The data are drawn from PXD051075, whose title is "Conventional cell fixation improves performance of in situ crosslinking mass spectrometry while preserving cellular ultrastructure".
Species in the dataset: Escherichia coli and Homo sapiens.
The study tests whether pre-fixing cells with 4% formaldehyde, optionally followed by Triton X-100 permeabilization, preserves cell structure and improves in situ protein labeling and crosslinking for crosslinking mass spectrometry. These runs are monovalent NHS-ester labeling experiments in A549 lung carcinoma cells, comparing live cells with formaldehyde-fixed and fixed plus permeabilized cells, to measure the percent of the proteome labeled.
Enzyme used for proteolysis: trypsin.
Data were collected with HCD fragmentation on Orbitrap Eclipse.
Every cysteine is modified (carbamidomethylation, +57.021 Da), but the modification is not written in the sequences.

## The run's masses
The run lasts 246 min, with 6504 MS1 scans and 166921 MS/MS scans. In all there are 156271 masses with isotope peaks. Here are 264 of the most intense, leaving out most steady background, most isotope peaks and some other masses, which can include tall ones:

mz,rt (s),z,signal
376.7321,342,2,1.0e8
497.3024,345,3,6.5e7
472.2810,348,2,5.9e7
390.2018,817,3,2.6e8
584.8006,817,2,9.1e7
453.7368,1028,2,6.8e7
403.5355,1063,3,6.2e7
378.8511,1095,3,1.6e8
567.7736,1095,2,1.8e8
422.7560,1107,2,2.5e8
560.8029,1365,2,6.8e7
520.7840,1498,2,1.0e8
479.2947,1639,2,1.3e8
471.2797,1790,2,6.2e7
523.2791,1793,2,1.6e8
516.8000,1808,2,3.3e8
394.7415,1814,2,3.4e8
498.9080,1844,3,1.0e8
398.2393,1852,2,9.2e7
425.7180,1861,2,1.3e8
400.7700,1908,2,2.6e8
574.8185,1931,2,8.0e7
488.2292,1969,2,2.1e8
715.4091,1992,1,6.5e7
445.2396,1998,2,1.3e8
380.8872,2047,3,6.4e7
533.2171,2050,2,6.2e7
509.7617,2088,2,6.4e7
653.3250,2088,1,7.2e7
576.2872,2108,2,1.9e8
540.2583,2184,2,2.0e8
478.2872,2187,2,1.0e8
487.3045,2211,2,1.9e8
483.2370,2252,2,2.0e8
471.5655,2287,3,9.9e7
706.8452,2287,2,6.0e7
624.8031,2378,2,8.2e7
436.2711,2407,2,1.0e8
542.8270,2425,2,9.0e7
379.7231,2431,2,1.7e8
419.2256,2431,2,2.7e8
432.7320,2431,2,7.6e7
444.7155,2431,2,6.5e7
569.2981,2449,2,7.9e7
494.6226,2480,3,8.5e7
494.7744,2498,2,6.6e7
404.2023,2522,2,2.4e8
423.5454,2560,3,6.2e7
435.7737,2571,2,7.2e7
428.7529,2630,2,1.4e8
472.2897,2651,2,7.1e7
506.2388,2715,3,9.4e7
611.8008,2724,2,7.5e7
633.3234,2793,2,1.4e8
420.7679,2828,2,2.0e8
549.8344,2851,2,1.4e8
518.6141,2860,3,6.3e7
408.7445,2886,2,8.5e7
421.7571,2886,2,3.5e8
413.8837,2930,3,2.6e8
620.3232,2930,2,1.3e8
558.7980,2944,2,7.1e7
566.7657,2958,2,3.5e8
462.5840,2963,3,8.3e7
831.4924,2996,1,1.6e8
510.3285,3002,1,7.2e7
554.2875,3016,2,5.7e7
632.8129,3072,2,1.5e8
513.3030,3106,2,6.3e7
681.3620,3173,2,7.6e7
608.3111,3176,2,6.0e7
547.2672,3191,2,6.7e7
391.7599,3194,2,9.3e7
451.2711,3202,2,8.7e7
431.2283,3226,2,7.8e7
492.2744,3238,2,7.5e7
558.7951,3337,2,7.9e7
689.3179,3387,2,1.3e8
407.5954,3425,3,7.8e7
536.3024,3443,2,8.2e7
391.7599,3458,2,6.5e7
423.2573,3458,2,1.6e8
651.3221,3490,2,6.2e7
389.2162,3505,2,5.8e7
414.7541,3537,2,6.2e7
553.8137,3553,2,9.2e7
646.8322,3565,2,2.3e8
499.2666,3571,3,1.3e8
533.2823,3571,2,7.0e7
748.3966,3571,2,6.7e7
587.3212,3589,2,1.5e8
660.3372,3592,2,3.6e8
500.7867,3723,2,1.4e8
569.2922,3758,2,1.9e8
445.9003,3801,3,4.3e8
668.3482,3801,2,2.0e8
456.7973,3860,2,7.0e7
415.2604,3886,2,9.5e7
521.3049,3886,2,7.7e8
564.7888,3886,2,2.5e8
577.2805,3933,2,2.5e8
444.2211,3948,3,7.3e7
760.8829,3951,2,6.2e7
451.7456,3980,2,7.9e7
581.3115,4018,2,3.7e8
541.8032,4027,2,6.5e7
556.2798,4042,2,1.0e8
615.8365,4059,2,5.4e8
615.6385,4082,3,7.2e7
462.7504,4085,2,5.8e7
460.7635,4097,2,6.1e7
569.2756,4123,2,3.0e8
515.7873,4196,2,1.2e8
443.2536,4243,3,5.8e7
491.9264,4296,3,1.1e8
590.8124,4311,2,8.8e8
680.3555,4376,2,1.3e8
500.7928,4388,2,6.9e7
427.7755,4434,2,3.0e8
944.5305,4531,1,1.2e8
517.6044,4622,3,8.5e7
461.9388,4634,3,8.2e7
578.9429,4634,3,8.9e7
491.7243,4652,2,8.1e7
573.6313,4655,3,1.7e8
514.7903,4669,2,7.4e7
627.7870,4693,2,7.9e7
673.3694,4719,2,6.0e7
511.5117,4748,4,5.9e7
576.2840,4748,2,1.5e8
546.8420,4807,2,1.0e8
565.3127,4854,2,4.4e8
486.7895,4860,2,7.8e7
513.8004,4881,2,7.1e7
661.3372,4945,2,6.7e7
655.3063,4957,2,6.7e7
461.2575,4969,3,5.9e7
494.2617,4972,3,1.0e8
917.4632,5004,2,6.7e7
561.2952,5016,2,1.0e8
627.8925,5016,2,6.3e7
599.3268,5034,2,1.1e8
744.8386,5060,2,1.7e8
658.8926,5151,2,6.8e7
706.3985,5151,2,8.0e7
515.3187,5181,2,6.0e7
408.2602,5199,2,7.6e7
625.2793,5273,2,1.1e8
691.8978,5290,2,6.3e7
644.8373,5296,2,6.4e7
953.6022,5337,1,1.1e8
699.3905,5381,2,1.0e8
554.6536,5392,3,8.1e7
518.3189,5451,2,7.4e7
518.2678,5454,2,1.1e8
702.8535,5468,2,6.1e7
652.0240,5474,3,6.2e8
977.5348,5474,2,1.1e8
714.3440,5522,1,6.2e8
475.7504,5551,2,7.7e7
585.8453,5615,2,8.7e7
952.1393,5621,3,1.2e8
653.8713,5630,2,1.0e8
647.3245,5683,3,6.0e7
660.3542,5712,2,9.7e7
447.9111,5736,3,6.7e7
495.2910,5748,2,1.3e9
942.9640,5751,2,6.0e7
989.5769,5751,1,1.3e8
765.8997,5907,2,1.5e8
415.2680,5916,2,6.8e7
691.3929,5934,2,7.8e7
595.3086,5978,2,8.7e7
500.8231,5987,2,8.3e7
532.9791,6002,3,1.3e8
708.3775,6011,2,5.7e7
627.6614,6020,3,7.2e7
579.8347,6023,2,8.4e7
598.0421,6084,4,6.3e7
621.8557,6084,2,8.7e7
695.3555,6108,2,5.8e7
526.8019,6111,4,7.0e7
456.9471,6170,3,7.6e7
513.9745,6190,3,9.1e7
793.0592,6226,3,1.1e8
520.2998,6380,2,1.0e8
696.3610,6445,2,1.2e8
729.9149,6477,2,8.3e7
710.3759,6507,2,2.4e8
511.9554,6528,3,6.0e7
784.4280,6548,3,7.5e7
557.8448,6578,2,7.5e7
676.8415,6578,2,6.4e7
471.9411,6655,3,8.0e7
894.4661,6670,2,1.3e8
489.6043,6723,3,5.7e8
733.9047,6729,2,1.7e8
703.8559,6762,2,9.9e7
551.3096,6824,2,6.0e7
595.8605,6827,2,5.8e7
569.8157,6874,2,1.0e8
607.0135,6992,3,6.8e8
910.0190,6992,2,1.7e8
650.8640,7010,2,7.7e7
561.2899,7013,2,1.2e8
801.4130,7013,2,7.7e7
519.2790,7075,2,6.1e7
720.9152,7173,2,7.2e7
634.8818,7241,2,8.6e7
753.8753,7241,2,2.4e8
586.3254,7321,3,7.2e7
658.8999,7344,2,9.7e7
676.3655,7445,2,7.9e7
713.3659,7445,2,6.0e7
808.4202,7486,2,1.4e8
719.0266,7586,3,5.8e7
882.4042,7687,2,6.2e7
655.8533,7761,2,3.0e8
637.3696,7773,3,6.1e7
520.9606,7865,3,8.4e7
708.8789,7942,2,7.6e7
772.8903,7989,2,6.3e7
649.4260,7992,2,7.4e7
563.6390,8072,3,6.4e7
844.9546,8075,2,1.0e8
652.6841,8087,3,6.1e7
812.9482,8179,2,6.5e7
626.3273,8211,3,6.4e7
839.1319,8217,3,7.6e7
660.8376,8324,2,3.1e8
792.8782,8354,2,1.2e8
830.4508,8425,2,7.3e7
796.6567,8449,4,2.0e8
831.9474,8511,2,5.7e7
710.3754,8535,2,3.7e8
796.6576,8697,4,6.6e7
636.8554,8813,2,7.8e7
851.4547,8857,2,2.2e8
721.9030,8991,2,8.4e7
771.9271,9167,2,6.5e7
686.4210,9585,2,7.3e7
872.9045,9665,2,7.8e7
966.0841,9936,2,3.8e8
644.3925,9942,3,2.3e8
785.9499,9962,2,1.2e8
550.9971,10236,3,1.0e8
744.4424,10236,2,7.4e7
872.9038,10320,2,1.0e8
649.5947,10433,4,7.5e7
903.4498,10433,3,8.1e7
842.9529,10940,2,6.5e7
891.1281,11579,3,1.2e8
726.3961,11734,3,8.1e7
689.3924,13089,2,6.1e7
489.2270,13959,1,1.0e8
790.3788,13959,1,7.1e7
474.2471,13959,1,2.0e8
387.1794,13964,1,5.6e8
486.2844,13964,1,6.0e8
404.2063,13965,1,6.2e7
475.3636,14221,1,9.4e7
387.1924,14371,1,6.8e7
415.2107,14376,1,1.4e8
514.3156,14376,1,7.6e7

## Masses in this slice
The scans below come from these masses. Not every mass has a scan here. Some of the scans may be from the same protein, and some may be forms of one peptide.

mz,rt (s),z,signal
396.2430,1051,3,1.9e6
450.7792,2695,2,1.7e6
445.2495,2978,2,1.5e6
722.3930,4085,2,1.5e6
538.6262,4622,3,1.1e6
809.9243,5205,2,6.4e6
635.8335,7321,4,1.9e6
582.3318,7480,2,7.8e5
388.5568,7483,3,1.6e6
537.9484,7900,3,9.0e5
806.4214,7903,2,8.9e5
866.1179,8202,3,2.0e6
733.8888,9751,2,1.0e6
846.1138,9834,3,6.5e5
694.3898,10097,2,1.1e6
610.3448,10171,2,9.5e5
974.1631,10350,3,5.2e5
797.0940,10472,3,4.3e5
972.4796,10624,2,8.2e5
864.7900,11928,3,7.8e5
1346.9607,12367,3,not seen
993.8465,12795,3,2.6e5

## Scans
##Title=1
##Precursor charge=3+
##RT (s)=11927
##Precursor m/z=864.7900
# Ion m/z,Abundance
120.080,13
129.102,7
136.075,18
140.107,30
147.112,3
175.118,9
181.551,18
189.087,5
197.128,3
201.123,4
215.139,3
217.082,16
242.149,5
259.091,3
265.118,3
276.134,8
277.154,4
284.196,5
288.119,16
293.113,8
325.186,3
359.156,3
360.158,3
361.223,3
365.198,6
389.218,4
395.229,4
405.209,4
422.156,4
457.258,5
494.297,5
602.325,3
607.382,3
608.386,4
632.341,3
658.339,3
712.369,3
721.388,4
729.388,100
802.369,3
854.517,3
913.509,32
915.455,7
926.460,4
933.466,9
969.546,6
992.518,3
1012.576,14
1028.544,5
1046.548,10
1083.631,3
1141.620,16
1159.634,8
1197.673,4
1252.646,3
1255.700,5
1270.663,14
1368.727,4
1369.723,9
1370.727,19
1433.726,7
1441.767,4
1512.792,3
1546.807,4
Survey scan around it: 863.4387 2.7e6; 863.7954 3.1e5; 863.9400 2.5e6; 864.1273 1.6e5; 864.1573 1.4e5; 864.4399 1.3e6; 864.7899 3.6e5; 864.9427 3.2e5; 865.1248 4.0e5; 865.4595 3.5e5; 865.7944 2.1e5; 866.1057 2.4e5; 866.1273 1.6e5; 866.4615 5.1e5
Assigned peaks: 175.12 is y1 +R, 405.21 is y3 +TE, 632.34 is y5 +NL, 729.39 is y6 +P, 365.20 is y6^2, 913.51 is y7 +K(+56.03), 457.26 is y7^2, 1012.58 is y8 +V, 1141.62 is y9 +E, 1270.66 is y10 +E, 1433.73 is y11 +Y, 1546.81 is y12 +L, 276.13 is b3 +AGF, 389.22 is b4 +I, 933.47 is b9, 1046.55 is b10 +I, 1159.63 is b11 +L, 712.37 is y6-NH3, 1252.65 is y10-H2O, 802.37 is b8-H2O, 915.46 is b9-H2O, 1028.54 is b10-H2O, 361.22 is a4, 189.09 is internal TS, 197.13 is internal LT-H2O, 201.12 is internal SL, 215.14 is internal LT, 217.08 is internal DT, 242.15 is internal IQ, 259.09 is internal EE, 265.12 is internal YE-CO, 277.15 is internal LY, 284.20 is internal VK(+56.03), 293.11 is internal YE, 325.19 is internal PNL, 422.16 is internal YEE, 120.08 is immonium F, 136.08 is immonium Y
Candidate sequences:
  AGFIQDTSLILYEEVK(+56.03)PNLTER (confidence 90%)
Source protein: Ubiquitin carboxyl-terminal hydrolase 7 (USP7, Q93009)

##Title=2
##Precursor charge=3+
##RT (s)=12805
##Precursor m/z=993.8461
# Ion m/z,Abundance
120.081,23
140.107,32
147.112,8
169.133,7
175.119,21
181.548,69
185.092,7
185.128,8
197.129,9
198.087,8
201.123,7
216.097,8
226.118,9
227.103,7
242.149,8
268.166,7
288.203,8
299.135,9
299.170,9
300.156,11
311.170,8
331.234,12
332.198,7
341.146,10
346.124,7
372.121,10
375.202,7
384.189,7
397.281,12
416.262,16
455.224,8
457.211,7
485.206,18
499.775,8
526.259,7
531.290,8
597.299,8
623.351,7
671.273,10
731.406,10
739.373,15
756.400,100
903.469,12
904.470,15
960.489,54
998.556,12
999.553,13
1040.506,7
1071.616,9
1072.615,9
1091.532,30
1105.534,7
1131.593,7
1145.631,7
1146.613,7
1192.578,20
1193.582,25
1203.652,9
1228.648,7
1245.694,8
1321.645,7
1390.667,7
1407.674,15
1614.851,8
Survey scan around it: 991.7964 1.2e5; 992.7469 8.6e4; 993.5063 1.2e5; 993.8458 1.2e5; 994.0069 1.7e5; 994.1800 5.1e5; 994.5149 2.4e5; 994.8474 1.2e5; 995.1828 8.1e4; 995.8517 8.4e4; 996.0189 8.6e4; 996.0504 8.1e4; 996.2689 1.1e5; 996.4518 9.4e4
Assigned peaks: 175.12 is y1 +R, 288.20 is y2 +I, 416.26 is y3 +Q, 531.29 is y4 +D, 756.40 is y6 +PQ, 903.47 is y7 +F, 960.49 is y8 +G, 1091.53 is y9 +M, 1192.58 is y10 +T, 1407.67 is y12 +SQ, 397.28 is b3 +VLK(+56.03), 998.56 is b9, 499.78 is b9^2, 739.37 is y6-NH3, 185.13 is internal LA, 198.09 is internal QS-H2O, 201.12 is internal SL, 216.10 is internal QS, 226.12 is internal PQ, 242.15 is internal QI, 299.17 is internal K(+56.03)N, 341.15 is internal PQD, 375.20 is internal FVQ, 120.08 is immonium F, 999.55 is b9+i, 1193.58 is y10+i
Candidate sequences:
  VLK(+56.03)NSSLAEFVQSLSQTMGFPQDQIR (confidence 90%)
Source protein: Ubiquitin carboxyl-terminal hydrolase 7 (USP7, Q93009)

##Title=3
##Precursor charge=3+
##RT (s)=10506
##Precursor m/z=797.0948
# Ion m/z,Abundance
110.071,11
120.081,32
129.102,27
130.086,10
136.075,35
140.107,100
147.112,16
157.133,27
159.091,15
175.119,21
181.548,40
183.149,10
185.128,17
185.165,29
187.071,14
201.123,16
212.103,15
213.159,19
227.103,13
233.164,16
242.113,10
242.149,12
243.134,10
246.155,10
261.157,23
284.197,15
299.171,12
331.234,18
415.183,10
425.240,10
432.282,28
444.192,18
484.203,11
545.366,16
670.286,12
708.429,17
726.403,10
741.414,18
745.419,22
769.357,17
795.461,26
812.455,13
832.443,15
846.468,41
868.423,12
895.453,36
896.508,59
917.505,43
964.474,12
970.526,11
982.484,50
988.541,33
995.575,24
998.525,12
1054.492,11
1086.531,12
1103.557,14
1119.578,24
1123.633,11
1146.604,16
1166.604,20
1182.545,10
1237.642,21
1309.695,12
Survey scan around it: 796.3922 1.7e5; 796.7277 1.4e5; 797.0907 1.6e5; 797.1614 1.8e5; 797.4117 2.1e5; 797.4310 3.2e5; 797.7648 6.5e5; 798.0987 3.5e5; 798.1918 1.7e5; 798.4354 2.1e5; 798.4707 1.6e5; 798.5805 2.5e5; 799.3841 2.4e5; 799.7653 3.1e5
Assigned peaks: 147.11 is y1 +K, 331.23 is y2 +K(+56.03), 432.28 is y3 +T, 545.37 is y4 +L, 708.43 is y5 +Y, 795.46 is y6 +S, 896.51 is y7 +T, 995.58 is y8 +V, 1123.63 is y9 +Q, 1309.70 is y11 +GE, 213.16 is b2 +LV, 129.10 is y1-H2O, 130.09 is y1-NH3, 745.42 is y13-H2O^2, 964.47 is b9-NH3, 1119.58 is b11-H2O, 185.17 is a2, 425.24 is internal PEVV, 444.19 is internal PNMT, 670.29 is internal PNMTPE, 136.08 is immonium Y
Candidate sequences:
  LVPNMTPEVVGEQVTSYLTK(+56.03)K (confidence 90%)
Source protein: Cytosolic non-specific dipeptidase (CNDP2, Q96KP4)

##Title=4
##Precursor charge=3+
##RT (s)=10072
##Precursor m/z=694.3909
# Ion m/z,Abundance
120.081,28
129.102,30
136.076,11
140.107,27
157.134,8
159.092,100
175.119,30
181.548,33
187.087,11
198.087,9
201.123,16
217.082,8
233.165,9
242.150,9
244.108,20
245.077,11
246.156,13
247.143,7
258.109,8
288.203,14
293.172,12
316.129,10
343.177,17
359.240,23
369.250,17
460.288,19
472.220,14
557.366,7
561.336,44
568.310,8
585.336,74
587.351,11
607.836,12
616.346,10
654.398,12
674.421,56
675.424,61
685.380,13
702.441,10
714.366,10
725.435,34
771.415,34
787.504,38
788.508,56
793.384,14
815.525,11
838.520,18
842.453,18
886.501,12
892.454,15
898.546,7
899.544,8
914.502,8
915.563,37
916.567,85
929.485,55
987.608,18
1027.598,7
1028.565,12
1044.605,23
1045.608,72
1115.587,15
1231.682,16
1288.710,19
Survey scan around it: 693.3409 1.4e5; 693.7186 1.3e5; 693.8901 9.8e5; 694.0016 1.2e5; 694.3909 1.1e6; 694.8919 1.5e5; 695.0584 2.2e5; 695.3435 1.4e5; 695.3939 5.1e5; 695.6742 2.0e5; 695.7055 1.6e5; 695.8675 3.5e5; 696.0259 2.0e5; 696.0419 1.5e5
Assigned peaks: 175.12 is y1 +R, 359.24 is y2 +K(+56.03), 585.34 is y4 +PE, 293.17 is y4^2, 771.42 is y5 +W, 842.45 is y6 +A, 929.49 is y7 +S, 1115.59 is y9 +SV, 369.25 is b3 +LAK(+56.03), 654.40 is b5 +WV, 725.44 is b6 +A, 838.52 is b7 +I, 568.31 is y4-NH3, 157.13 is a2, 159.09 is immonium W
Candidate sequences:
  LAK(+56.03)WVAIQSVSAWPEK(+56.03)R (confidence 90%)
Source protein: Cytosolic non-specific dipeptidase (CNDP2, Q96KP4)

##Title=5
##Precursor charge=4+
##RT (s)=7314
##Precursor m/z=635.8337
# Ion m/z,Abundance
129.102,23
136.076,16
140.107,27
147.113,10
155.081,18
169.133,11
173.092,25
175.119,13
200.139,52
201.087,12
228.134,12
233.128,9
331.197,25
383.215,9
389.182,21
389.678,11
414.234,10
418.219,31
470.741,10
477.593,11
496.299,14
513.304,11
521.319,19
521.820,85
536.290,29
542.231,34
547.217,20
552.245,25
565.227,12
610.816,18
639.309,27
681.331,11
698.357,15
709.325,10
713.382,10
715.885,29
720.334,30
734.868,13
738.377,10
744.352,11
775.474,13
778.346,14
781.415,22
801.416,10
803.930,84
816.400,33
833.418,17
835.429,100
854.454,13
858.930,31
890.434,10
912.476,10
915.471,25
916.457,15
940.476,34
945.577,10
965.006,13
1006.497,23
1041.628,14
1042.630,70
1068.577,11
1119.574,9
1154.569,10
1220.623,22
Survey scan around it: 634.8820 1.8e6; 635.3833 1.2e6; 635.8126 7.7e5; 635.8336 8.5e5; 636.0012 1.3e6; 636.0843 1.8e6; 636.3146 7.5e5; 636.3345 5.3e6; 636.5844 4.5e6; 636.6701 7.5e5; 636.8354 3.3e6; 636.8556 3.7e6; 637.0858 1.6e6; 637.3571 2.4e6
Assigned peaks: 175.12 is y1 +R, 383.22 is y3 +AH, 496.30 is y4 +I, 698.36 is y6 +SD, 940.48 is y8 +EL, 470.74 is y8^2, 1068.58 is y9 +K, 803.93 is y13^2, 536.29 is y13^3, 854.45 is y14^2 +T, 389.18 is b3 +PYQ, 552.25 is b4 +Y, 720.33 is b6 +PA, 833.42 is b7 +L, 681.33 is y6-NH3, 916.46 is b8-H2O, 233.13 is a2, 136.08 is immonium Y
Candidate sequences:
  PYQYPALTPEQK(+56.03)KELSDIAHR (confidence 80%)
Source protein: Fructose-bisphosphate aldolase A (ALDOA, P04075), if the peptide is right

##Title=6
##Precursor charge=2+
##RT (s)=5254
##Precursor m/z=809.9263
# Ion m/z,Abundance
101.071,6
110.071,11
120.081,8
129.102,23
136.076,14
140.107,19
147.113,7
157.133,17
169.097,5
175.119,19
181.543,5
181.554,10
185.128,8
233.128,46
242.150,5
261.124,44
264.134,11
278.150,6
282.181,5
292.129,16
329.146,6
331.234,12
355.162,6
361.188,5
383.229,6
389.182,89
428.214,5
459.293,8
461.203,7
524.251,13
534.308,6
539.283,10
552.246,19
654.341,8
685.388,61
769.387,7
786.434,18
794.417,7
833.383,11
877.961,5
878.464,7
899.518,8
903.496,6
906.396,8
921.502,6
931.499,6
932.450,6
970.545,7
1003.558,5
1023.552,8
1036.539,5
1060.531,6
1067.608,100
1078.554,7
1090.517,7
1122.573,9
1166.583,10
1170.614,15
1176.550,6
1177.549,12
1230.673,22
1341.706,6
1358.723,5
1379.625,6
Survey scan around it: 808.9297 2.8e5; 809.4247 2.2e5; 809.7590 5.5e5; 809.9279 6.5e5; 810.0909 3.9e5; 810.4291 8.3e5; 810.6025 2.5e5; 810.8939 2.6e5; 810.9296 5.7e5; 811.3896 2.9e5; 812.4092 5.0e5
Assigned peaks: 147.11 is y1 +K, 331.23 is y2 +K(+56.03), 459.29 is y3 +Q, 685.39 is y5 +PE, 786.43 is y6 +T, 899.52 is y7 +L, 1067.61 is y9 +PA, 534.31 is y9^2, 1230.67 is y10 +Y, 1358.72 is y11 +Q, 261.12 is b2 +PY, 389.18 is b3 +Q, 552.25 is b4 +Y, 129.10 is y1-H2O, 1341.71 is y11-NH3, 233.13 is a2, 361.19 is a3, 524.25 is a4, 157.13 is internal AL-CO, 169.10 is internal PA, 185.13 is internal AL, 264.13 is internal YQ-CO, 282.18 is internal PAL, 292.13 is internal YQ, 355.16 is internal PEQ, 383.23 is internal PALT, 539.28 is internal PEQK(+56.03), 101.07 is immonium Q, 136.08 is immonium Y
Candidate sequences:
  PYQYPALTPEQK(+56.03)K (confidence 90%)
Source protein: Fructose-bisphosphate aldolase A (ALDOA, P04075)

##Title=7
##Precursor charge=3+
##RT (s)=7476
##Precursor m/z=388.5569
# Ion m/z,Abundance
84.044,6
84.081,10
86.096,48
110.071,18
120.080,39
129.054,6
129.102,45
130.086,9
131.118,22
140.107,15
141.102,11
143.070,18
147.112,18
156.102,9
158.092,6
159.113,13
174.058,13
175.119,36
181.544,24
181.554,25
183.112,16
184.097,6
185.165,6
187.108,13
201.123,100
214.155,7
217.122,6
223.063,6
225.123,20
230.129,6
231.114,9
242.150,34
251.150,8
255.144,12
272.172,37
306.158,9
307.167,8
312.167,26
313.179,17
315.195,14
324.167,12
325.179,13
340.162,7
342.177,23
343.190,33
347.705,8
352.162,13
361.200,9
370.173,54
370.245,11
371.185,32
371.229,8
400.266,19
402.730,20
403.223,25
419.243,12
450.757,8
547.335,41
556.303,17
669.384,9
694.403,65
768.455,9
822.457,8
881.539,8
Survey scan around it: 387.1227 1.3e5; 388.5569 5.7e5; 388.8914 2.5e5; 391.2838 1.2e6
Assigned peaks: 175.12 is y1 +R, 272.17 is y2 +P, 400.27 is y3 +K, 547.34 is y4 +F, 694.40 is y5 +F, 347.71 is y5^2, 822.46 is y6 +Q, 158.09 is y1-NH3, 255.14 is y2-NH3, 403.22 is y6-NH3^2, 201.12 is a2, 84.04 is immonium Q-NH3, 84.08 is immonium K-NH3, 86.10 is immonium L/I, 120.08 is immonium F
Candidate sequences:
  DLLQFFKPR (confidence 99%)
Source protein: Ubiquitin carboxyl-terminal hydrolase 7 (USP7, Q93009)

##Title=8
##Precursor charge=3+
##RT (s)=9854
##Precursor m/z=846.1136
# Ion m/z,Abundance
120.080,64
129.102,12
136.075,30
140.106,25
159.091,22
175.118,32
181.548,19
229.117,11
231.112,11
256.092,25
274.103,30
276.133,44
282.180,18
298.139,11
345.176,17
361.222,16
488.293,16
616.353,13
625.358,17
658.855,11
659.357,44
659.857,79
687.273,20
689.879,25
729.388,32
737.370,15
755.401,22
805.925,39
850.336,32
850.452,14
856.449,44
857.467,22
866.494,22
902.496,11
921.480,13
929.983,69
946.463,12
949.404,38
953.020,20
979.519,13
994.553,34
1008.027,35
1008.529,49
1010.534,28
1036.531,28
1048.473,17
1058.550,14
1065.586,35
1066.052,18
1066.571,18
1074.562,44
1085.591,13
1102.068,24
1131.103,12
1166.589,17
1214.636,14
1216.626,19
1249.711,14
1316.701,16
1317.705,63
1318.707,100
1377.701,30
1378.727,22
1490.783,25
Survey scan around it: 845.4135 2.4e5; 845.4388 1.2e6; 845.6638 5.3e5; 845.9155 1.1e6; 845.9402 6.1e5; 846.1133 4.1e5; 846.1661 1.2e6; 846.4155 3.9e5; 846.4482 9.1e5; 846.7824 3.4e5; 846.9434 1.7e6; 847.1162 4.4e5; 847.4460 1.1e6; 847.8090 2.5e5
Compared with scan 1, the neutral mass is about 56.03 Da lighter. Shared peaks include scan 1's b3, y1 and y6. Shifted by that mass: that scan's y9 to 1085.59, y10 to 1214.64, y11 to 1377.70, y12 to 1490.78.
Assigned peaks: 175.12 is y1 +R, 729.39 is y6, 1085.59 is y9 +EVK, 1214.64 is y10 +E, 1377.70 is y11 +Y, 1490.78 is y12 +L, 902.50 is y15^2 +SLI, 1010.53 is y17^2 +DT, 1074.56 is y18^2 +Q, 1131.10 is y19^2 +I, 276.13 is b3 +AGF, 1066.57 is b19^2, 1066.05 is y18-NH3^2, 120.08 is immonium F, 136.08 is immonium Y
Candidate sequences:
  AGFIQDTSLILYEEVKPNLTER (confidence 99%)
Source protein: Ubiquitin carboxyl-terminal hydrolase 7 (USP7, Q93009)

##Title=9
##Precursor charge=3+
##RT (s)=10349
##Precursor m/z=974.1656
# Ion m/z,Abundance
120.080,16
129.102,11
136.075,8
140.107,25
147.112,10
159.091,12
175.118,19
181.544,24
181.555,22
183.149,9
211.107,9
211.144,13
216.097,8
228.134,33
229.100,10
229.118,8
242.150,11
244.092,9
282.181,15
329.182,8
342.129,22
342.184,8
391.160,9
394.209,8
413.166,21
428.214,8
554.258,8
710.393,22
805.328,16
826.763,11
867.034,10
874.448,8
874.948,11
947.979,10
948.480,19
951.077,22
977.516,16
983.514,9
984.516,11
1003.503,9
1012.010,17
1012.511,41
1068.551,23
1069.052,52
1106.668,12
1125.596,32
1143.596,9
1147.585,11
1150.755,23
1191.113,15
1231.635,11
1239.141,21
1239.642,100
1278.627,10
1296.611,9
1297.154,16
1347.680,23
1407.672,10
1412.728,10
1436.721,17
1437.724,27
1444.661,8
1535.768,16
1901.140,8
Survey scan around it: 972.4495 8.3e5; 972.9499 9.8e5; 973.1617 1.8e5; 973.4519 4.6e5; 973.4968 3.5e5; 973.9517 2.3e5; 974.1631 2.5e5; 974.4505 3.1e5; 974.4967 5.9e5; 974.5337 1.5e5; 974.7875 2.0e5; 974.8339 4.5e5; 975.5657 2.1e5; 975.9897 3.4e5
Assigned peaks: 175.12 is y1 +R, 710.39 is y7, 874.45 is y15^2, 947.98 is y16^2 +F, 1012.01 is y17^2 +Q, 1068.55 is y18^2 +L, 1239.14 is y21^2 +PML, 228.13 is b2 +LN, 329.18 is b3 +T, 1003.50 is y17-NH3^2, 211.11 is b2-NH3, 120.08 is immonium F, 136.08 is immonium Y, 874.95 is y15^2+i, 948.48 is y16^2+i, 1069.05 is y18^2+i
Candidate sequences:
  LNTDPMLLQFFK(+56.03)SQGYRDGPGNPLR (confidence 30%)
Source protein: Ubiquitin carboxyl-terminal hydrolase 7 (USP7, Q93009), if the peptide is right

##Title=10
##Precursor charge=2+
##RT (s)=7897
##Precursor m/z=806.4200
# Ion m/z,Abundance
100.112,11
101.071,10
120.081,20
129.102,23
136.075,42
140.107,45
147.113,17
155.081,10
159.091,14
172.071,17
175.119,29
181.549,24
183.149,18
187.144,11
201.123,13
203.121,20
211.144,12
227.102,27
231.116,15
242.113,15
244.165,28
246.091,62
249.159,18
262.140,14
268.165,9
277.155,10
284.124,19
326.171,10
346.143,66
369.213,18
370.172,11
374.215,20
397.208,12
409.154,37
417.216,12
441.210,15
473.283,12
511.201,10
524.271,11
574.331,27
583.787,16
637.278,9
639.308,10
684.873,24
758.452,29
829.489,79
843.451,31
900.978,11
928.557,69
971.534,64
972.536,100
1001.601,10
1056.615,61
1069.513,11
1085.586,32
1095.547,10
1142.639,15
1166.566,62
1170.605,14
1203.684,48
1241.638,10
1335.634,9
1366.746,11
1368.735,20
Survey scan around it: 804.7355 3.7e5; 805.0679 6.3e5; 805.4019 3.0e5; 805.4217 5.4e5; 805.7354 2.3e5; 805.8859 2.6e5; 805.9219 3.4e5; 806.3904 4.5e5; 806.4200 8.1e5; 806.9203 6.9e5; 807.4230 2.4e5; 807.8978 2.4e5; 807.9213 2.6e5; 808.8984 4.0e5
Assigned peaks: 175.12 is y1 +R, 374.22 is y3 +AQ, 473.28 is y4 +V, 574.33 is y5 +T, 758.45 is y6 +K(+56.03), 829.49 is y7 +A, 928.56 is y8 +V, 1056.62 is y9 +Q, 1203.68 is y10 +F, 1366.75 is y11 +Y, 246.09 is b2 +MN, 409.15 is b3 +Y, 101.07 is immonium Q, 120.08 is immonium F, 136.08 is immonium Y
Candidate sequences:
  MNYFQVAK(+56.03)TVAQR (confidence 90%)
Source protein: Ubiquitin carboxyl-terminal hydrolase 7 (USP7, Q93009)

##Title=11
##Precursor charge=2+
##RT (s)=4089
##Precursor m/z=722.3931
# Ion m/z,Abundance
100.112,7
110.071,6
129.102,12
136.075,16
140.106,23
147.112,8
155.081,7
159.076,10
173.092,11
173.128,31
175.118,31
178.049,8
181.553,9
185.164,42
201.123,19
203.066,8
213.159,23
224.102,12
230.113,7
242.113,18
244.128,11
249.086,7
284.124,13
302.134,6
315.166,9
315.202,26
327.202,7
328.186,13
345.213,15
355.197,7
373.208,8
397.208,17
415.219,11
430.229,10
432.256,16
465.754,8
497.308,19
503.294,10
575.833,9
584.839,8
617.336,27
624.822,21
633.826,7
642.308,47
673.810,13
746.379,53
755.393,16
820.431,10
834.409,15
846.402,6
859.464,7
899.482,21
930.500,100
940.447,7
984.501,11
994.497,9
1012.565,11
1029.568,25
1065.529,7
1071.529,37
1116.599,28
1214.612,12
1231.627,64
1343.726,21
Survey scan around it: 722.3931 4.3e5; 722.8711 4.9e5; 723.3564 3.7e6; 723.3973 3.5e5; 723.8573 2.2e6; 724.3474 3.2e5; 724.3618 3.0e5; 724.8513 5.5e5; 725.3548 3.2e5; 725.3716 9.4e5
Assigned peaks: 175.12 is y1 +R, 432.26 is y4 +GTV, 503.29 is y5 +A, 617.34 is y6 +N, 746.38 is y7 +E, 930.50 is y8 +K(+56.03), 465.75 is y8^2, 1029.57 is y9 +V, 1116.60 is y10 +S, 1231.63 is y11 +D, 213.16 is b2 +LV, 328.19 is b3 +D, 415.22 is b4 +S, 397.21 is b4-H2O, 185.16 is a2, 159.08 is internal GT, 173.13 is internal TV-CO, 201.12 is internal TV, 203.07 is internal DS, 230.11 is internal AGT, 284.12 is internal VDS-H2O, 302.13 is internal VDS
Candidate sequences:
  LVDSVK(+56.03)ENAGTVR (confidence 90%)
Source protein: Protein pelota homolog (PELO, Q9BRX2)

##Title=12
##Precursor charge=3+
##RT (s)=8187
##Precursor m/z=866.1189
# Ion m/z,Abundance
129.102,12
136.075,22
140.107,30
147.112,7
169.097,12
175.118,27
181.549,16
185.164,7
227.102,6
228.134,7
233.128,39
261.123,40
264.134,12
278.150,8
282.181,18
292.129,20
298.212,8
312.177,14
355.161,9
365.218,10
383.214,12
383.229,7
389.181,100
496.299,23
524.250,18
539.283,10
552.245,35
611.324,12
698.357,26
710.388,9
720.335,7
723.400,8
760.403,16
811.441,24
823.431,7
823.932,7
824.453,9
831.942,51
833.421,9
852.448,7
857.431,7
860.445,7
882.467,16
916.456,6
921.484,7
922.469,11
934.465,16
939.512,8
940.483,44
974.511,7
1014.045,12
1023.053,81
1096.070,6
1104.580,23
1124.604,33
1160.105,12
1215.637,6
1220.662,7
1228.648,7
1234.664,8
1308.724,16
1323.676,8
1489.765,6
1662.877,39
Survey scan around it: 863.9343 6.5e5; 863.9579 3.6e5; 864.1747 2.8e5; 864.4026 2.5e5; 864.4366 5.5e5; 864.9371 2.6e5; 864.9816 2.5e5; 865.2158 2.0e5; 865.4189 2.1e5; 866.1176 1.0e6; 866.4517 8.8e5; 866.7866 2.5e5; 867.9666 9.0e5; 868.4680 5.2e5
Against scan 6, the neutral mass is about 977.50 Da heavier. Shared peaks include that scan's b2, b3 and b4. Moved by the same mass, divided by the ion's charge: scan 6's y1 to 1124.60 (y9 here), y2 to 1308.72 (y10 here), y5 to 1662.88 (y13 here), y9^2 to 1023.05 (y17^2 here).
Assigned peaks: 175.12 is y1 +R, 312.18 is y2 +H, 383.21 is y3 +A, 496.30 is y4 +I, 611.32 is y5 +D, 698.36 is y6 +S, 811.44 is y7 +L, 940.48 is y8 +E, 1124.60 is y9 +K(+56.03), 1308.72 is y10 +K(+56.03), 1662.88 is y13 +PEQ, 831.94 is y13^2, 882.47 is y14^2 +T, 1023.05 is y17^2 +PAL, 1104.58 is y18^2 +Y, 261.12 is b2 +PY, 389.18 is b3 +Q, 552.25 is b4 +Y, 720.34 is b6 +PA, 833.42 is b7 +L, 934.47 is b8 +T, 922.47 is y8-H2O, 710.39 is y11-NH3^2, 823.43 is y13-NH3^2, 1014.05 is y17-H2O^2, 1096.07 is y18-NH3^2, 1160.11 is y19-NH3^2, 916.46 is b8-H2O, 233.13 is a2, 524.25 is a4, 860.45 is precursor-NH3^3, 169.10 is internal PA, 227.10 is internal PE, 264.13 is internal YQ-CO, 282.18 is internal PAL, 292.13 is internal YQ, 355.16 is internal PEQ, 383.23 is internal PALT, 539.28 is internal PEQK(+56.03), 723.40 is internal PEQK(+56.03)K(+56.03), 852.45 is internal PEQK(+56.03)K(+56.03)E, 136.08 is immonium Y, 823.93 is y13-NH3^2+i
Candidate sequences:
  PYQYPALTPEQK(+56.03)K(+56.03)ELSDIAHR (confidence 90%)
Source protein: Fructose-bisphosphate aldolase A (ALDOA, P04075)

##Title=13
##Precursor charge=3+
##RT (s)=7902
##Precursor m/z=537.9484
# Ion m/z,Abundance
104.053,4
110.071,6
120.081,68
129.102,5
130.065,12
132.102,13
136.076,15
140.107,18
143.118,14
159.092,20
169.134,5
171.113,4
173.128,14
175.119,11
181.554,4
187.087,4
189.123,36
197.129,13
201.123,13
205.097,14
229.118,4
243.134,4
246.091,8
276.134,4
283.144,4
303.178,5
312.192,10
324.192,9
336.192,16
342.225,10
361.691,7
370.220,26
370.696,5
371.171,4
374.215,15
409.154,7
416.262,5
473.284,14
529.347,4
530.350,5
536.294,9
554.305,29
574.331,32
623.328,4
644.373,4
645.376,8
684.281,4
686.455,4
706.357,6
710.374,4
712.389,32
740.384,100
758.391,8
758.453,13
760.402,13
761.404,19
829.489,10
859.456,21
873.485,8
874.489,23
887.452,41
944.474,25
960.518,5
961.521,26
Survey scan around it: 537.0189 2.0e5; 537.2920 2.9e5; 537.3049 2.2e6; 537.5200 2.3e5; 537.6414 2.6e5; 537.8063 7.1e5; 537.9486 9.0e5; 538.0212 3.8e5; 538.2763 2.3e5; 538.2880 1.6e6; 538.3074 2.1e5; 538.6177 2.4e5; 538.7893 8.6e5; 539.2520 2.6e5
Same neutral mass as scan 10, in a different charge state and at about the same time. The peaks in common include that scan's b2, b3, y1, y3, y4, y5, y6 and y7.
Assigned peaks: 175.12 is y1 +R, 303.18 is y2 +Q, 374.22 is y3 +A, 473.28 is y4 +V, 574.33 is y5 +T, 758.45 is y6 +K(+56.03), 829.49 is y7 +A, 246.09 is b2 +MN, 409.15 is b3 +Y, 684.28 is b5 +FQ, 104.05 is immonium M, 120.08 is immonium F, 136.08 is immonium Y
Candidate sequences:
  MNYFQVAK(+56.03)TVAQR (confidence 90%)
Source protein: Ubiquitin carboxyl-terminal hydrolase 7 (USP7, Q93009)

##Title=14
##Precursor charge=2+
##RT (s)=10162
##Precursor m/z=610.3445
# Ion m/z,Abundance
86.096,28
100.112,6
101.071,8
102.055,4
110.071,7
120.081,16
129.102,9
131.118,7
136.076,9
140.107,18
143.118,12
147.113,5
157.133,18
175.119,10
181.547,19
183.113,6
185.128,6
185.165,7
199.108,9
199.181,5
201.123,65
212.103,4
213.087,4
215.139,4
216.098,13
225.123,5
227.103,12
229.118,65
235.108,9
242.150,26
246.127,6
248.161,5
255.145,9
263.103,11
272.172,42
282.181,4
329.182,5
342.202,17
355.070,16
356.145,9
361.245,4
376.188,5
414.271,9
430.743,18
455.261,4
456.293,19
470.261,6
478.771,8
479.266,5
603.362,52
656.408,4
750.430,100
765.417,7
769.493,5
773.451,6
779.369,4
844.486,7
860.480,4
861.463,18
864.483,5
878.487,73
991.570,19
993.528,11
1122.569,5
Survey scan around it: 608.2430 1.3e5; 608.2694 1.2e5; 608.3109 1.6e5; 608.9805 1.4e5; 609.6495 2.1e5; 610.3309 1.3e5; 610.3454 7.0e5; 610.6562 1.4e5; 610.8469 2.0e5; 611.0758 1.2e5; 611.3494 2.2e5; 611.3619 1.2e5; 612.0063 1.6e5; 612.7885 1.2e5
Against scan 7, this peptide measures about 56.03 Da heavier. The peaks in common include that scan's y1 and y2. Moved by the same mass: scan 7's y3 to 456.29, y4 to 603.36, y5 to 750.43, y6 to 878.49.
Assigned peaks: 175.12 is y1 +R, 272.17 is y2 +P, 456.29 is y3 +K(+56.03), 603.36 is y4 +F, 750.43 is y5 +F, 878.49 is y6 +Q, 991.57 is y7 +L, 229.12 is b2 +DL, 342.20 is b3 +L, 470.26 is b4 +Q, 255.15 is y2-NH3, 861.46 is y6-NH3, 201.12 is a2, 242.15 is internal LQ, 282.18 is internal K(+56.03)P, 479.27 is internal FFK(+56.03), 86.10 is immonium L/I, 101.07 is immonium Q, 120.08 is immonium F
Candidate sequences:
  DLLQFFK(+56.03)PR (confidence 90%)
Source protein: Ubiquitin carboxyl-terminal hydrolase 7 (USP7, Q93009)

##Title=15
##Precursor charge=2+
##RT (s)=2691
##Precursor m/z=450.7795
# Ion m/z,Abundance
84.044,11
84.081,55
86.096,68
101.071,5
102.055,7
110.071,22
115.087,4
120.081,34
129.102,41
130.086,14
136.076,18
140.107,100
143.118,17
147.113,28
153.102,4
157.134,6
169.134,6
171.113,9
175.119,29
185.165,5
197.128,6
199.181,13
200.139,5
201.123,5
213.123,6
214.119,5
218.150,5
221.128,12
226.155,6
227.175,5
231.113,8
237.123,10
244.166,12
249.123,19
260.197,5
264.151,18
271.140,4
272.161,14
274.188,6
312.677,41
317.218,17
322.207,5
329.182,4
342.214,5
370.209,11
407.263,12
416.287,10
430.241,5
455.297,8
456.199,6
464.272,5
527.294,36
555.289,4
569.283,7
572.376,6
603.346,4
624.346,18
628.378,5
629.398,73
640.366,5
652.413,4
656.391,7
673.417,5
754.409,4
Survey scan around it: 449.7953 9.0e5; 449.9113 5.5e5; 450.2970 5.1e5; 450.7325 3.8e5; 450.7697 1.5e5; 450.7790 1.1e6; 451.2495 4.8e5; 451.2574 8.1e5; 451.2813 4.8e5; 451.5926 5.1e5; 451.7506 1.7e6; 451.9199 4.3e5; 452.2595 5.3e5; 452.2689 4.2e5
Assigned peaks: 147.11 is y1 +K, 260.20 is y2 +I, 317.22 is y3 +G, 416.29 is y4 +V, 572.38 is y6 +GV, 629.40 is y7 +G, 407.26 is y8^2 +K(+56.03), 272.16 is b2 +SK(+56.03), 329.18 is b3 +G, 129.10 is y1-H2O, 130.09 is y1-NH3, 244.17 is a2, 214.12 is internal GGV, 84.08 is immonium K-NH3, 86.10 is immonium L/I
Candidate sequences:
  SK(+56.03)GGVVGIK (confidence 90%)
Source protein: Fructose-bisphosphate aldolase A (ALDOA, P04075)

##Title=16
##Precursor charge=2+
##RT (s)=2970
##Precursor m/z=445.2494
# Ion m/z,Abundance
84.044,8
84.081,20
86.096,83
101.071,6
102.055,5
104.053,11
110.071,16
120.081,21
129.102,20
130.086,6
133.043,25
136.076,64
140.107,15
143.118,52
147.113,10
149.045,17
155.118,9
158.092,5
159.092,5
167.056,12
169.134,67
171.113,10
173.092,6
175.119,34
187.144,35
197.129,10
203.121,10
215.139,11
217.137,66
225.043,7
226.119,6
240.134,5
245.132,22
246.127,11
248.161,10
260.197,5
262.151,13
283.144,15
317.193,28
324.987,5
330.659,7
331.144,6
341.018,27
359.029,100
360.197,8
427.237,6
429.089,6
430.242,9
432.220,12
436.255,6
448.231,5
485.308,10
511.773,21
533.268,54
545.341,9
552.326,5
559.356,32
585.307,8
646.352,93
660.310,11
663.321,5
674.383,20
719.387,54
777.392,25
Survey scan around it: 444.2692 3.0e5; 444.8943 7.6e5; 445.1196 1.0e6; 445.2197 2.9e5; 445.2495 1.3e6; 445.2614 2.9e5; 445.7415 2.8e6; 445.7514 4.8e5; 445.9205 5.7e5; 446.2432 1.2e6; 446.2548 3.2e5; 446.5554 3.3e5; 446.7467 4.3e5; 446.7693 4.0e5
Assigned peaks: 175.12 is y1 +R, 262.15 is y2 +S, 559.36 is y4 +LK(+56.03), 719.39 is y5 +C, 360.20 is y5^2, 171.11 is b2 +GL, 331.14 is b3 +C, 158.09 is y1-NH3, 143.12 is a2, 86.10 is immonium L/I, 133.04 is immonium C(cam)
Candidate sequences:
  GLCLK(+56.03)SR (confidence 45%)
  GLCIK(+56.03)SR (confidence 45%)
These differ only by I and L, which have the same mass.
Source protein: Serine/threonine-protein phosphatase PP1-alpha catalytic subunit (PPP1CA, P62136) (or a close relative)

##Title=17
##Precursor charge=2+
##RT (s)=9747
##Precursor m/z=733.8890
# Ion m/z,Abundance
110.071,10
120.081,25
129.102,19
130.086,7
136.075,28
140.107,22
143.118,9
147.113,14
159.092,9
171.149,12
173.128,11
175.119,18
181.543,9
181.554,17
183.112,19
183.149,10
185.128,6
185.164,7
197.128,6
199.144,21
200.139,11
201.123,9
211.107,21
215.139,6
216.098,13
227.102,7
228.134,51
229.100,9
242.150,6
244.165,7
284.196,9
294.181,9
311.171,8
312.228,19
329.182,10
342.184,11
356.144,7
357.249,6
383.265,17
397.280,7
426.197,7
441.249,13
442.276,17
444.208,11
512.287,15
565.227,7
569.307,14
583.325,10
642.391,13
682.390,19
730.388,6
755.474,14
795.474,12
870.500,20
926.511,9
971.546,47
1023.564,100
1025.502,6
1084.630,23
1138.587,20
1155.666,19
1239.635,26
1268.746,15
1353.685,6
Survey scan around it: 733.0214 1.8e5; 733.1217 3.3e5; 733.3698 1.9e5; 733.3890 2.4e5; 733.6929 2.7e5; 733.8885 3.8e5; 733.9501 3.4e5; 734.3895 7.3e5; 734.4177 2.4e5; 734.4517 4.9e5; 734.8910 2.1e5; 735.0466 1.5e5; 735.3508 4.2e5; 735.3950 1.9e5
Assigned peaks: 147.11 is y1 +K, 294.18 is y2 +F, 441.25 is y3 +F, 569.31 is y4 +Q, 682.39 is y5 +L, 795.47 is y6 +L, 926.51 is y7 +M, 1023.56 is y8 +P, 512.29 is y8^2, 1138.59 is y9 +D, 1239.64 is y10 +T, 1353.69 is y11 +N, 228.13 is b2 +LN, 329.18 is b3 +T, 444.21 is b4 +D, 129.10 is y1-H2O, 130.09 is y1-NH3, 211.11 is b2-NH3, 311.17 is b3-H2O, 426.20 is b4-H2O, 200.14 is a2, 216.10 is internal NT, 229.10 is internal PM, 242.15 is internal LQ, 342.18 is internal PML, 583.33 is internal PMLLQ, 120.08 is immonium F
Candidate sequences:
  LNTDPMLLQFFK (confidence 99%)
Source protein: Ubiquitin carboxyl-terminal hydrolase 7 (USP7, Q93009)

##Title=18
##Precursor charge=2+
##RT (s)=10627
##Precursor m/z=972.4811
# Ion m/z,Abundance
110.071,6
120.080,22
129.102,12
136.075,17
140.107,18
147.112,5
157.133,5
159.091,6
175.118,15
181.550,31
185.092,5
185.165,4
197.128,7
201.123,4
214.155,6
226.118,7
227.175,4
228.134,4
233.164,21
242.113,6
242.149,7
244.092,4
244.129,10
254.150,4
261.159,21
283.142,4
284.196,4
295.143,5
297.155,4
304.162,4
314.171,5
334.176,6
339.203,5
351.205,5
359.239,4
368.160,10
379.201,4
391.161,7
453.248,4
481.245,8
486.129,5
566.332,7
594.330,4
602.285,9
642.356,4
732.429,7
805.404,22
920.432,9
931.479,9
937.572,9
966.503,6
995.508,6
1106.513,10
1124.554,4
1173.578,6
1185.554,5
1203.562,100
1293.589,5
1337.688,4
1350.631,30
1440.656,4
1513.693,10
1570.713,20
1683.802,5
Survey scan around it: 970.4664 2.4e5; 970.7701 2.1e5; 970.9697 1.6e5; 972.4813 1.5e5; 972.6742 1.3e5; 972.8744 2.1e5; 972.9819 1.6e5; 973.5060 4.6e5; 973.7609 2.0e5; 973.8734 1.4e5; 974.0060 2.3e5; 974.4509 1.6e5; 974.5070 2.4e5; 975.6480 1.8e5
Assigned peaks: 175.12 is y1 +R, 304.16 is y2 +E, 805.40 is y6, 920.43 is y7 +D, 1106.51 is y8 +W, 1203.56 is y9 +P, 602.29 is y9^2, 1350.63 is y10 +F, 1513.69 is y11 +Y, 1570.71 is y12 +G, 1683.80 is y13 +L, 261.16 is b2 +FL, 594.33 is b5 +LGY, 1185.55 is y9-H2O, 233.16 is a2, 566.33 is a5, 227.18 is internal LL, 284.20 is internal LLG, 314.17 is internal K(+56.03)E, 334.18 is internal LGY, 368.16 is internal GYF, 481.25 is internal LGYF, 120.08 is immonium F, 136.08 is immonium Y, 159.09 is immonium W
Candidate sequences:
  FLLGYFPWDSTK(+56.03)EER (confidence 90%)
Source protein: TBC1 domain family member 15 (TBC1D15, Q8TC07)

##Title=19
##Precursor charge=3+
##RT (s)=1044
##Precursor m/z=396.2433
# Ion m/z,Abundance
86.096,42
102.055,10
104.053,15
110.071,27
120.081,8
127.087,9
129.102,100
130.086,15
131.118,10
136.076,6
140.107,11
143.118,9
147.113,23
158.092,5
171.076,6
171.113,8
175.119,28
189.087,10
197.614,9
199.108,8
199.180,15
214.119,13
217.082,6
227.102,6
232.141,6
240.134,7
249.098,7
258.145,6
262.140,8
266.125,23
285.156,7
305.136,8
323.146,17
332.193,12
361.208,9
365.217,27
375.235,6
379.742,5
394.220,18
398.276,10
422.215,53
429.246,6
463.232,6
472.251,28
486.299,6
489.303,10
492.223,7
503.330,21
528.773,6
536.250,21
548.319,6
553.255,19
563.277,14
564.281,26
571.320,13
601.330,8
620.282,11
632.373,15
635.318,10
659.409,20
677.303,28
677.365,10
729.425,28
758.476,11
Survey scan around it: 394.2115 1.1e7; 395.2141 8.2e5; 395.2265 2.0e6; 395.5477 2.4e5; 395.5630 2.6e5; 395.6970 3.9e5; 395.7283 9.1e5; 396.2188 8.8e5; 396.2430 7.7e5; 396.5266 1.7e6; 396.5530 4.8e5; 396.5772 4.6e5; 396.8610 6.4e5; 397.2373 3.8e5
Assigned peaks: 147.11 is y1 +K, 262.14 is y2 +D, 361.21 is y3 +V, 489.30 is y4 +K, 659.41 is y6 +GI, 758.48 is y7 +V, 379.74 is y7^2, 486.30 is y10^2 +GGV, 429.25 is b5, 129.10 is y1-H2O, 130.09 is y1-NH3, 199.11 is b2-NH3, 86.10 is immonium L/I
Candidate sequences:
  SKGGVVGIKVDK (confidence 99%)
Source protein: Fructose-bisphosphate aldolase A (ALDOA, P04075)

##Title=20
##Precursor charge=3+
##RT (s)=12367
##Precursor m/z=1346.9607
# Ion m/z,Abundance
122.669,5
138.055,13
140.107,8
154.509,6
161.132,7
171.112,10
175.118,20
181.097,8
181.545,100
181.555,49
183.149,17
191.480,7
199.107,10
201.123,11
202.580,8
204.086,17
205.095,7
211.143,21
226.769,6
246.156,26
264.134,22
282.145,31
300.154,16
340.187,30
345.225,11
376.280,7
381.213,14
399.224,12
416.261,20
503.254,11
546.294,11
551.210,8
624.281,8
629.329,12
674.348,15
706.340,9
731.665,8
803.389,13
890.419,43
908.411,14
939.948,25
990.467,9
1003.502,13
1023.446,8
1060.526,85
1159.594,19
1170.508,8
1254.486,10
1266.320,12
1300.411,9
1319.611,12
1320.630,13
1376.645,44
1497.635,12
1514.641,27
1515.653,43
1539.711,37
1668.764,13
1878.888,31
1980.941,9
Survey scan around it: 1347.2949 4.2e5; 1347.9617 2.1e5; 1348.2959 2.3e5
Assigned peaks: 175.12 is y1 +R, 246.16 is y2 +A, 345.23 is y3 +V, 416.26 is y4 +A, 674.35 is y6 +EE, 803.39 is y7 +E, 890.42 is y8 +S, 1003.50 is y9 +L, 1060.53 is y10 +G, 1159.59 is y11 +V, 1319.61 is y12 +C, 1376.65 is y13 +G, 1539.71 is y14 +Y, 1668.76 is y15 +E, 1878.89 is y17 +PL, 939.95 is y17^2, 990.47 is y18^2 +T, 908.41 is b9, 1023.45 is b10 +D, 1514.64 is b14, 171.11 is internal GL, 181.10 is internal PT-H2O, 183.15 is internal PL-CO, 199.11 is internal PT, 201.12 is internal TV, 205.10 is internal FG, 211.14 is internal PL, 282.15 is internal PTT-H2O, 300.15 is internal PTT, 340.19 is internal PLE, 399.22 is internal VPTT, 546.29 is internal PTTVF, 1515.65 is b14+i
Candidate sequences:
  LFGGSSDLMDYDNVPTTVFTPLEYGCVGLSEEEAVAR (confidence 99%)
Source protein: Thioredoxin reductase 2, mitochondrial (TXNRD2, Q9NNW7)

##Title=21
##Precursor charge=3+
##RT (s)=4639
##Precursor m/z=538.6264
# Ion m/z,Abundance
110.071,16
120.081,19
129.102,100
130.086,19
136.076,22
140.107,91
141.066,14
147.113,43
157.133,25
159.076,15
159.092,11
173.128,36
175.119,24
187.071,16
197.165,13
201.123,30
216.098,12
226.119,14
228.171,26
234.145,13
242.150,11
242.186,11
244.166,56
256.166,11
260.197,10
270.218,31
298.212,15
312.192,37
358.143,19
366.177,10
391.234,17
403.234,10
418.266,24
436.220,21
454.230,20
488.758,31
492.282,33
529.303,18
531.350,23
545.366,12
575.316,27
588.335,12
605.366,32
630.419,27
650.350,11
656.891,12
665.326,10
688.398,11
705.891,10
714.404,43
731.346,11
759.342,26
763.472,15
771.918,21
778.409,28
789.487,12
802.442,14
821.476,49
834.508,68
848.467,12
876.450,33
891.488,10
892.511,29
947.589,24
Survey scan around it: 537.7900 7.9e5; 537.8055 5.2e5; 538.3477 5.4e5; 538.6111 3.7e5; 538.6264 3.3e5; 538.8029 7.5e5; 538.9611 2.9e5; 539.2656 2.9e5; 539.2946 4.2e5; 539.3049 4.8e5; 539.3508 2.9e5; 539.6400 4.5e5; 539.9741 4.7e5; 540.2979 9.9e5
Assigned peaks: 147.11 is y1 +K, 234.15 is y2 +S, 418.27 is y3 +K(+56.03), 531.35 is y4 +I, 630.42 is y5 +V, 656.89 is y11^2, 714.40 is y12^2 +D, 771.92 is y13^2 +D, 187.07 is b2 +AD, 759.34 is b7, 129.10 is y1-H2O, 130.09 is y1-NH3, 201.12 is y3-NH3^2, 705.89 is y12-NH3^2, 159.08 is a2, 731.35 is a7, 120.08 is immonium F
Candidate sequences:
  ADDGRPFPQVIK(+56.03)SK (confidence 90%)
Source protein: Fructose-bisphosphate aldolase A (ALDOA, P04075)

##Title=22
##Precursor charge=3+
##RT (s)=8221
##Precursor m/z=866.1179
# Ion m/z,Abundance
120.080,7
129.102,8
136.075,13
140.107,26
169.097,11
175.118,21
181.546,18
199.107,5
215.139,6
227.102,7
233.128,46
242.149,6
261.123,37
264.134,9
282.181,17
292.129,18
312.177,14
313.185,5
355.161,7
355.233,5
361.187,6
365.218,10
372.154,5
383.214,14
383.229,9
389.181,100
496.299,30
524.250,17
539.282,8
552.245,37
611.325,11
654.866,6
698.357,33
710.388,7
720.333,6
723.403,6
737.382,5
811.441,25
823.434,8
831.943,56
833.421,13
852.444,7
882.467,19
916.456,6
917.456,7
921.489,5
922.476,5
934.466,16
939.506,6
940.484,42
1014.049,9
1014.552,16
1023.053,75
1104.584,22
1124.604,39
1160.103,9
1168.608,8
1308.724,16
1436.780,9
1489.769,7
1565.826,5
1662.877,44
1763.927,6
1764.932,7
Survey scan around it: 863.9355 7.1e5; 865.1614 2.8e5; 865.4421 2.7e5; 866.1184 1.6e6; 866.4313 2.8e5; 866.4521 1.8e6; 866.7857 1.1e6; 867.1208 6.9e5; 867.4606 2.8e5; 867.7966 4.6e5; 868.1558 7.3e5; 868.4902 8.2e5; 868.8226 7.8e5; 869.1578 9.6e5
Same precursor as scan 12. Shared peaks include that scan's y8, y9, y10, y13, y13^2, y14^2, y17^2 and y18^2.
Assigned peaks: 175.12 is y1 +R, 312.18 is y2 +H, 383.21 is y3 +A, 496.30 is y4 +I, 611.33 is y5 +D, 698.36 is y6 +S, 811.44 is y7 +L, 940.48 is y8 +E, 1124.60 is y9 +K(+56.03), 1308.72 is y10 +K(+56.03), 654.87 is y10^2, 1436.78 is y11 +Q, 1565.83 is y12 +E, 1662.88 is y13 +P, 831.94 is y13^2, 1763.93 is y14 +T, 882.47 is y14^2, 1023.05 is y17^2 +PAL, 1104.58 is y18^2 +Y, 1168.61 is y19^2 +Q, 261.12 is b2 +PY, 389.18 is b3 +Q, 552.25 is b4 +Y, 720.33 is b6 +PA, 833.42 is b7 +L, 934.47 is b8 +T, 922.48 is y8-H2O, 710.39 is y11-NH3^2, 823.43 is y13-NH3^2, 1014.05 is y17-H2O^2, 1160.10 is y19-NH3^2, 372.15 is b3-NH3, 916.46 is b8-H2O, 233.13 is a2, 361.19 is a3, 524.25 is a4, 169.10 is internal PA, 199.11 is internal TP, 215.14 is internal LT, 227.10 is internal PE, 264.13 is internal YQ-CO, 282.18 is internal PAL, 292.13 is internal YQ, 313.19 is internal QK(+56.03), 355.16 is internal PEQ, 383.23 is internal PALT, 539.28 is internal PEQK(+56.03), 723.40 is internal PEQK(+56.03)K(+56.03), 852.44 is internal PEQK(+56.03)K(+56.03)E, 136.08 is immonium Y, 917.46 is b8-H2O+i, 1014.55 is y17-H2O^2+i, 1764.93 is y14+i
Candidate sequences:
  PYQYPALTPEQK(+56.03)K(+56.03)ELSDIAHR (confidence 90%)
Source protein: Fructose-bisphosphate aldolase A (ALDOA, P04075)

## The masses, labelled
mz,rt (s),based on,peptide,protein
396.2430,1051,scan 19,SKGGVVGIKVDK,ALDOA
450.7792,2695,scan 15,SK(+56.03)GGVVGIK,ALDOA
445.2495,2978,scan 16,GLCLK(+56.03)SR (I or L uncertain),PPP1CA (or a close relative)
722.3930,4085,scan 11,LVDSVK(+56.03)ENAGTVR,PELO
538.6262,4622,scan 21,ADDGRPFPQVIK(+56.03)SK,ALDOA
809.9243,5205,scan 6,PYQYPALTPEQK(+56.03)K,ALDOA
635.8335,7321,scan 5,PYQYPALTPEQK(+56.03)KELSDIAHR (uncertain),"ALDOA, if the peptide is right"
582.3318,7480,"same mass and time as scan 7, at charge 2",DLLQFFKPR,USP7
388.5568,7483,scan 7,DLLQFFKPR,USP7
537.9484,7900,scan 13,MNYFQVAK(+56.03)TVAQR,USP7
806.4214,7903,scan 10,MNYFQVAK(+56.03)TVAQR,USP7
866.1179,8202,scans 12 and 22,PYQYPALTPEQK(+56.03)K(+56.03)ELSDIAHR,ALDOA
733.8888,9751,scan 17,LNTDPMLLQFFK,USP7
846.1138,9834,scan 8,AGFIQDTSLILYEEVKPNLTER,USP7
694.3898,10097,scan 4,LAK(+56.03)WVAIQSVSAWPEK(+56.03)R,CNDP2
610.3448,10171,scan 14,DLLQFFK(+56.03)PR,USP7
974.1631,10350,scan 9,LNTDPMLLQFFK(+56.03)SQGYRDGPGNPLR (only a guess),"USP7, if the peptide is right"
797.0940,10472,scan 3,LVPNMTPEVVGEQVTSYLTK(+56.03)K,CNDP2
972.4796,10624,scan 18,FLLGYFPWDSTK(+56.03)EER,TBC1D15
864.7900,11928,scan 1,AGFIQDTSLILYEEVK(+56.03)PNLTER,USP7
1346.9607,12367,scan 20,LFGGSSDLMDYDNVPTTVFTPLEYGCVGLSEEEAVAR,TXNRD2
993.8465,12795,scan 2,VLK(+56.03)NSSLAEFVQSLSQTMGFPQDQIR,USP7

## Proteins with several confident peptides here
- Scans 1, 2, 7, 8, 10, 13, 14 and 17: 5 peptides of Ubiquitin carboxyl-terminal hydrolase 7 (USP7, Q93009). These scans cover residues 596-621, 724-745, 817-841 and 863-871 of its 1102 residues. Scan 9 may belong here too.
- Scans 3 and 4: 2 peptides of Cytosolic non-specific dipeptidase (CNDP2, Q96KP4). These scans cover residues 22-38 and 344-364 of its 475 residues.
- Scans 6, 12, 15, 19, 21 and 22: 5 peptides of Fructose-bisphosphate aldolase A (ALDOA, P04075). These scans cover residues 2-22 and 88-111 of its 364 residues. Scan 5 may belong here too.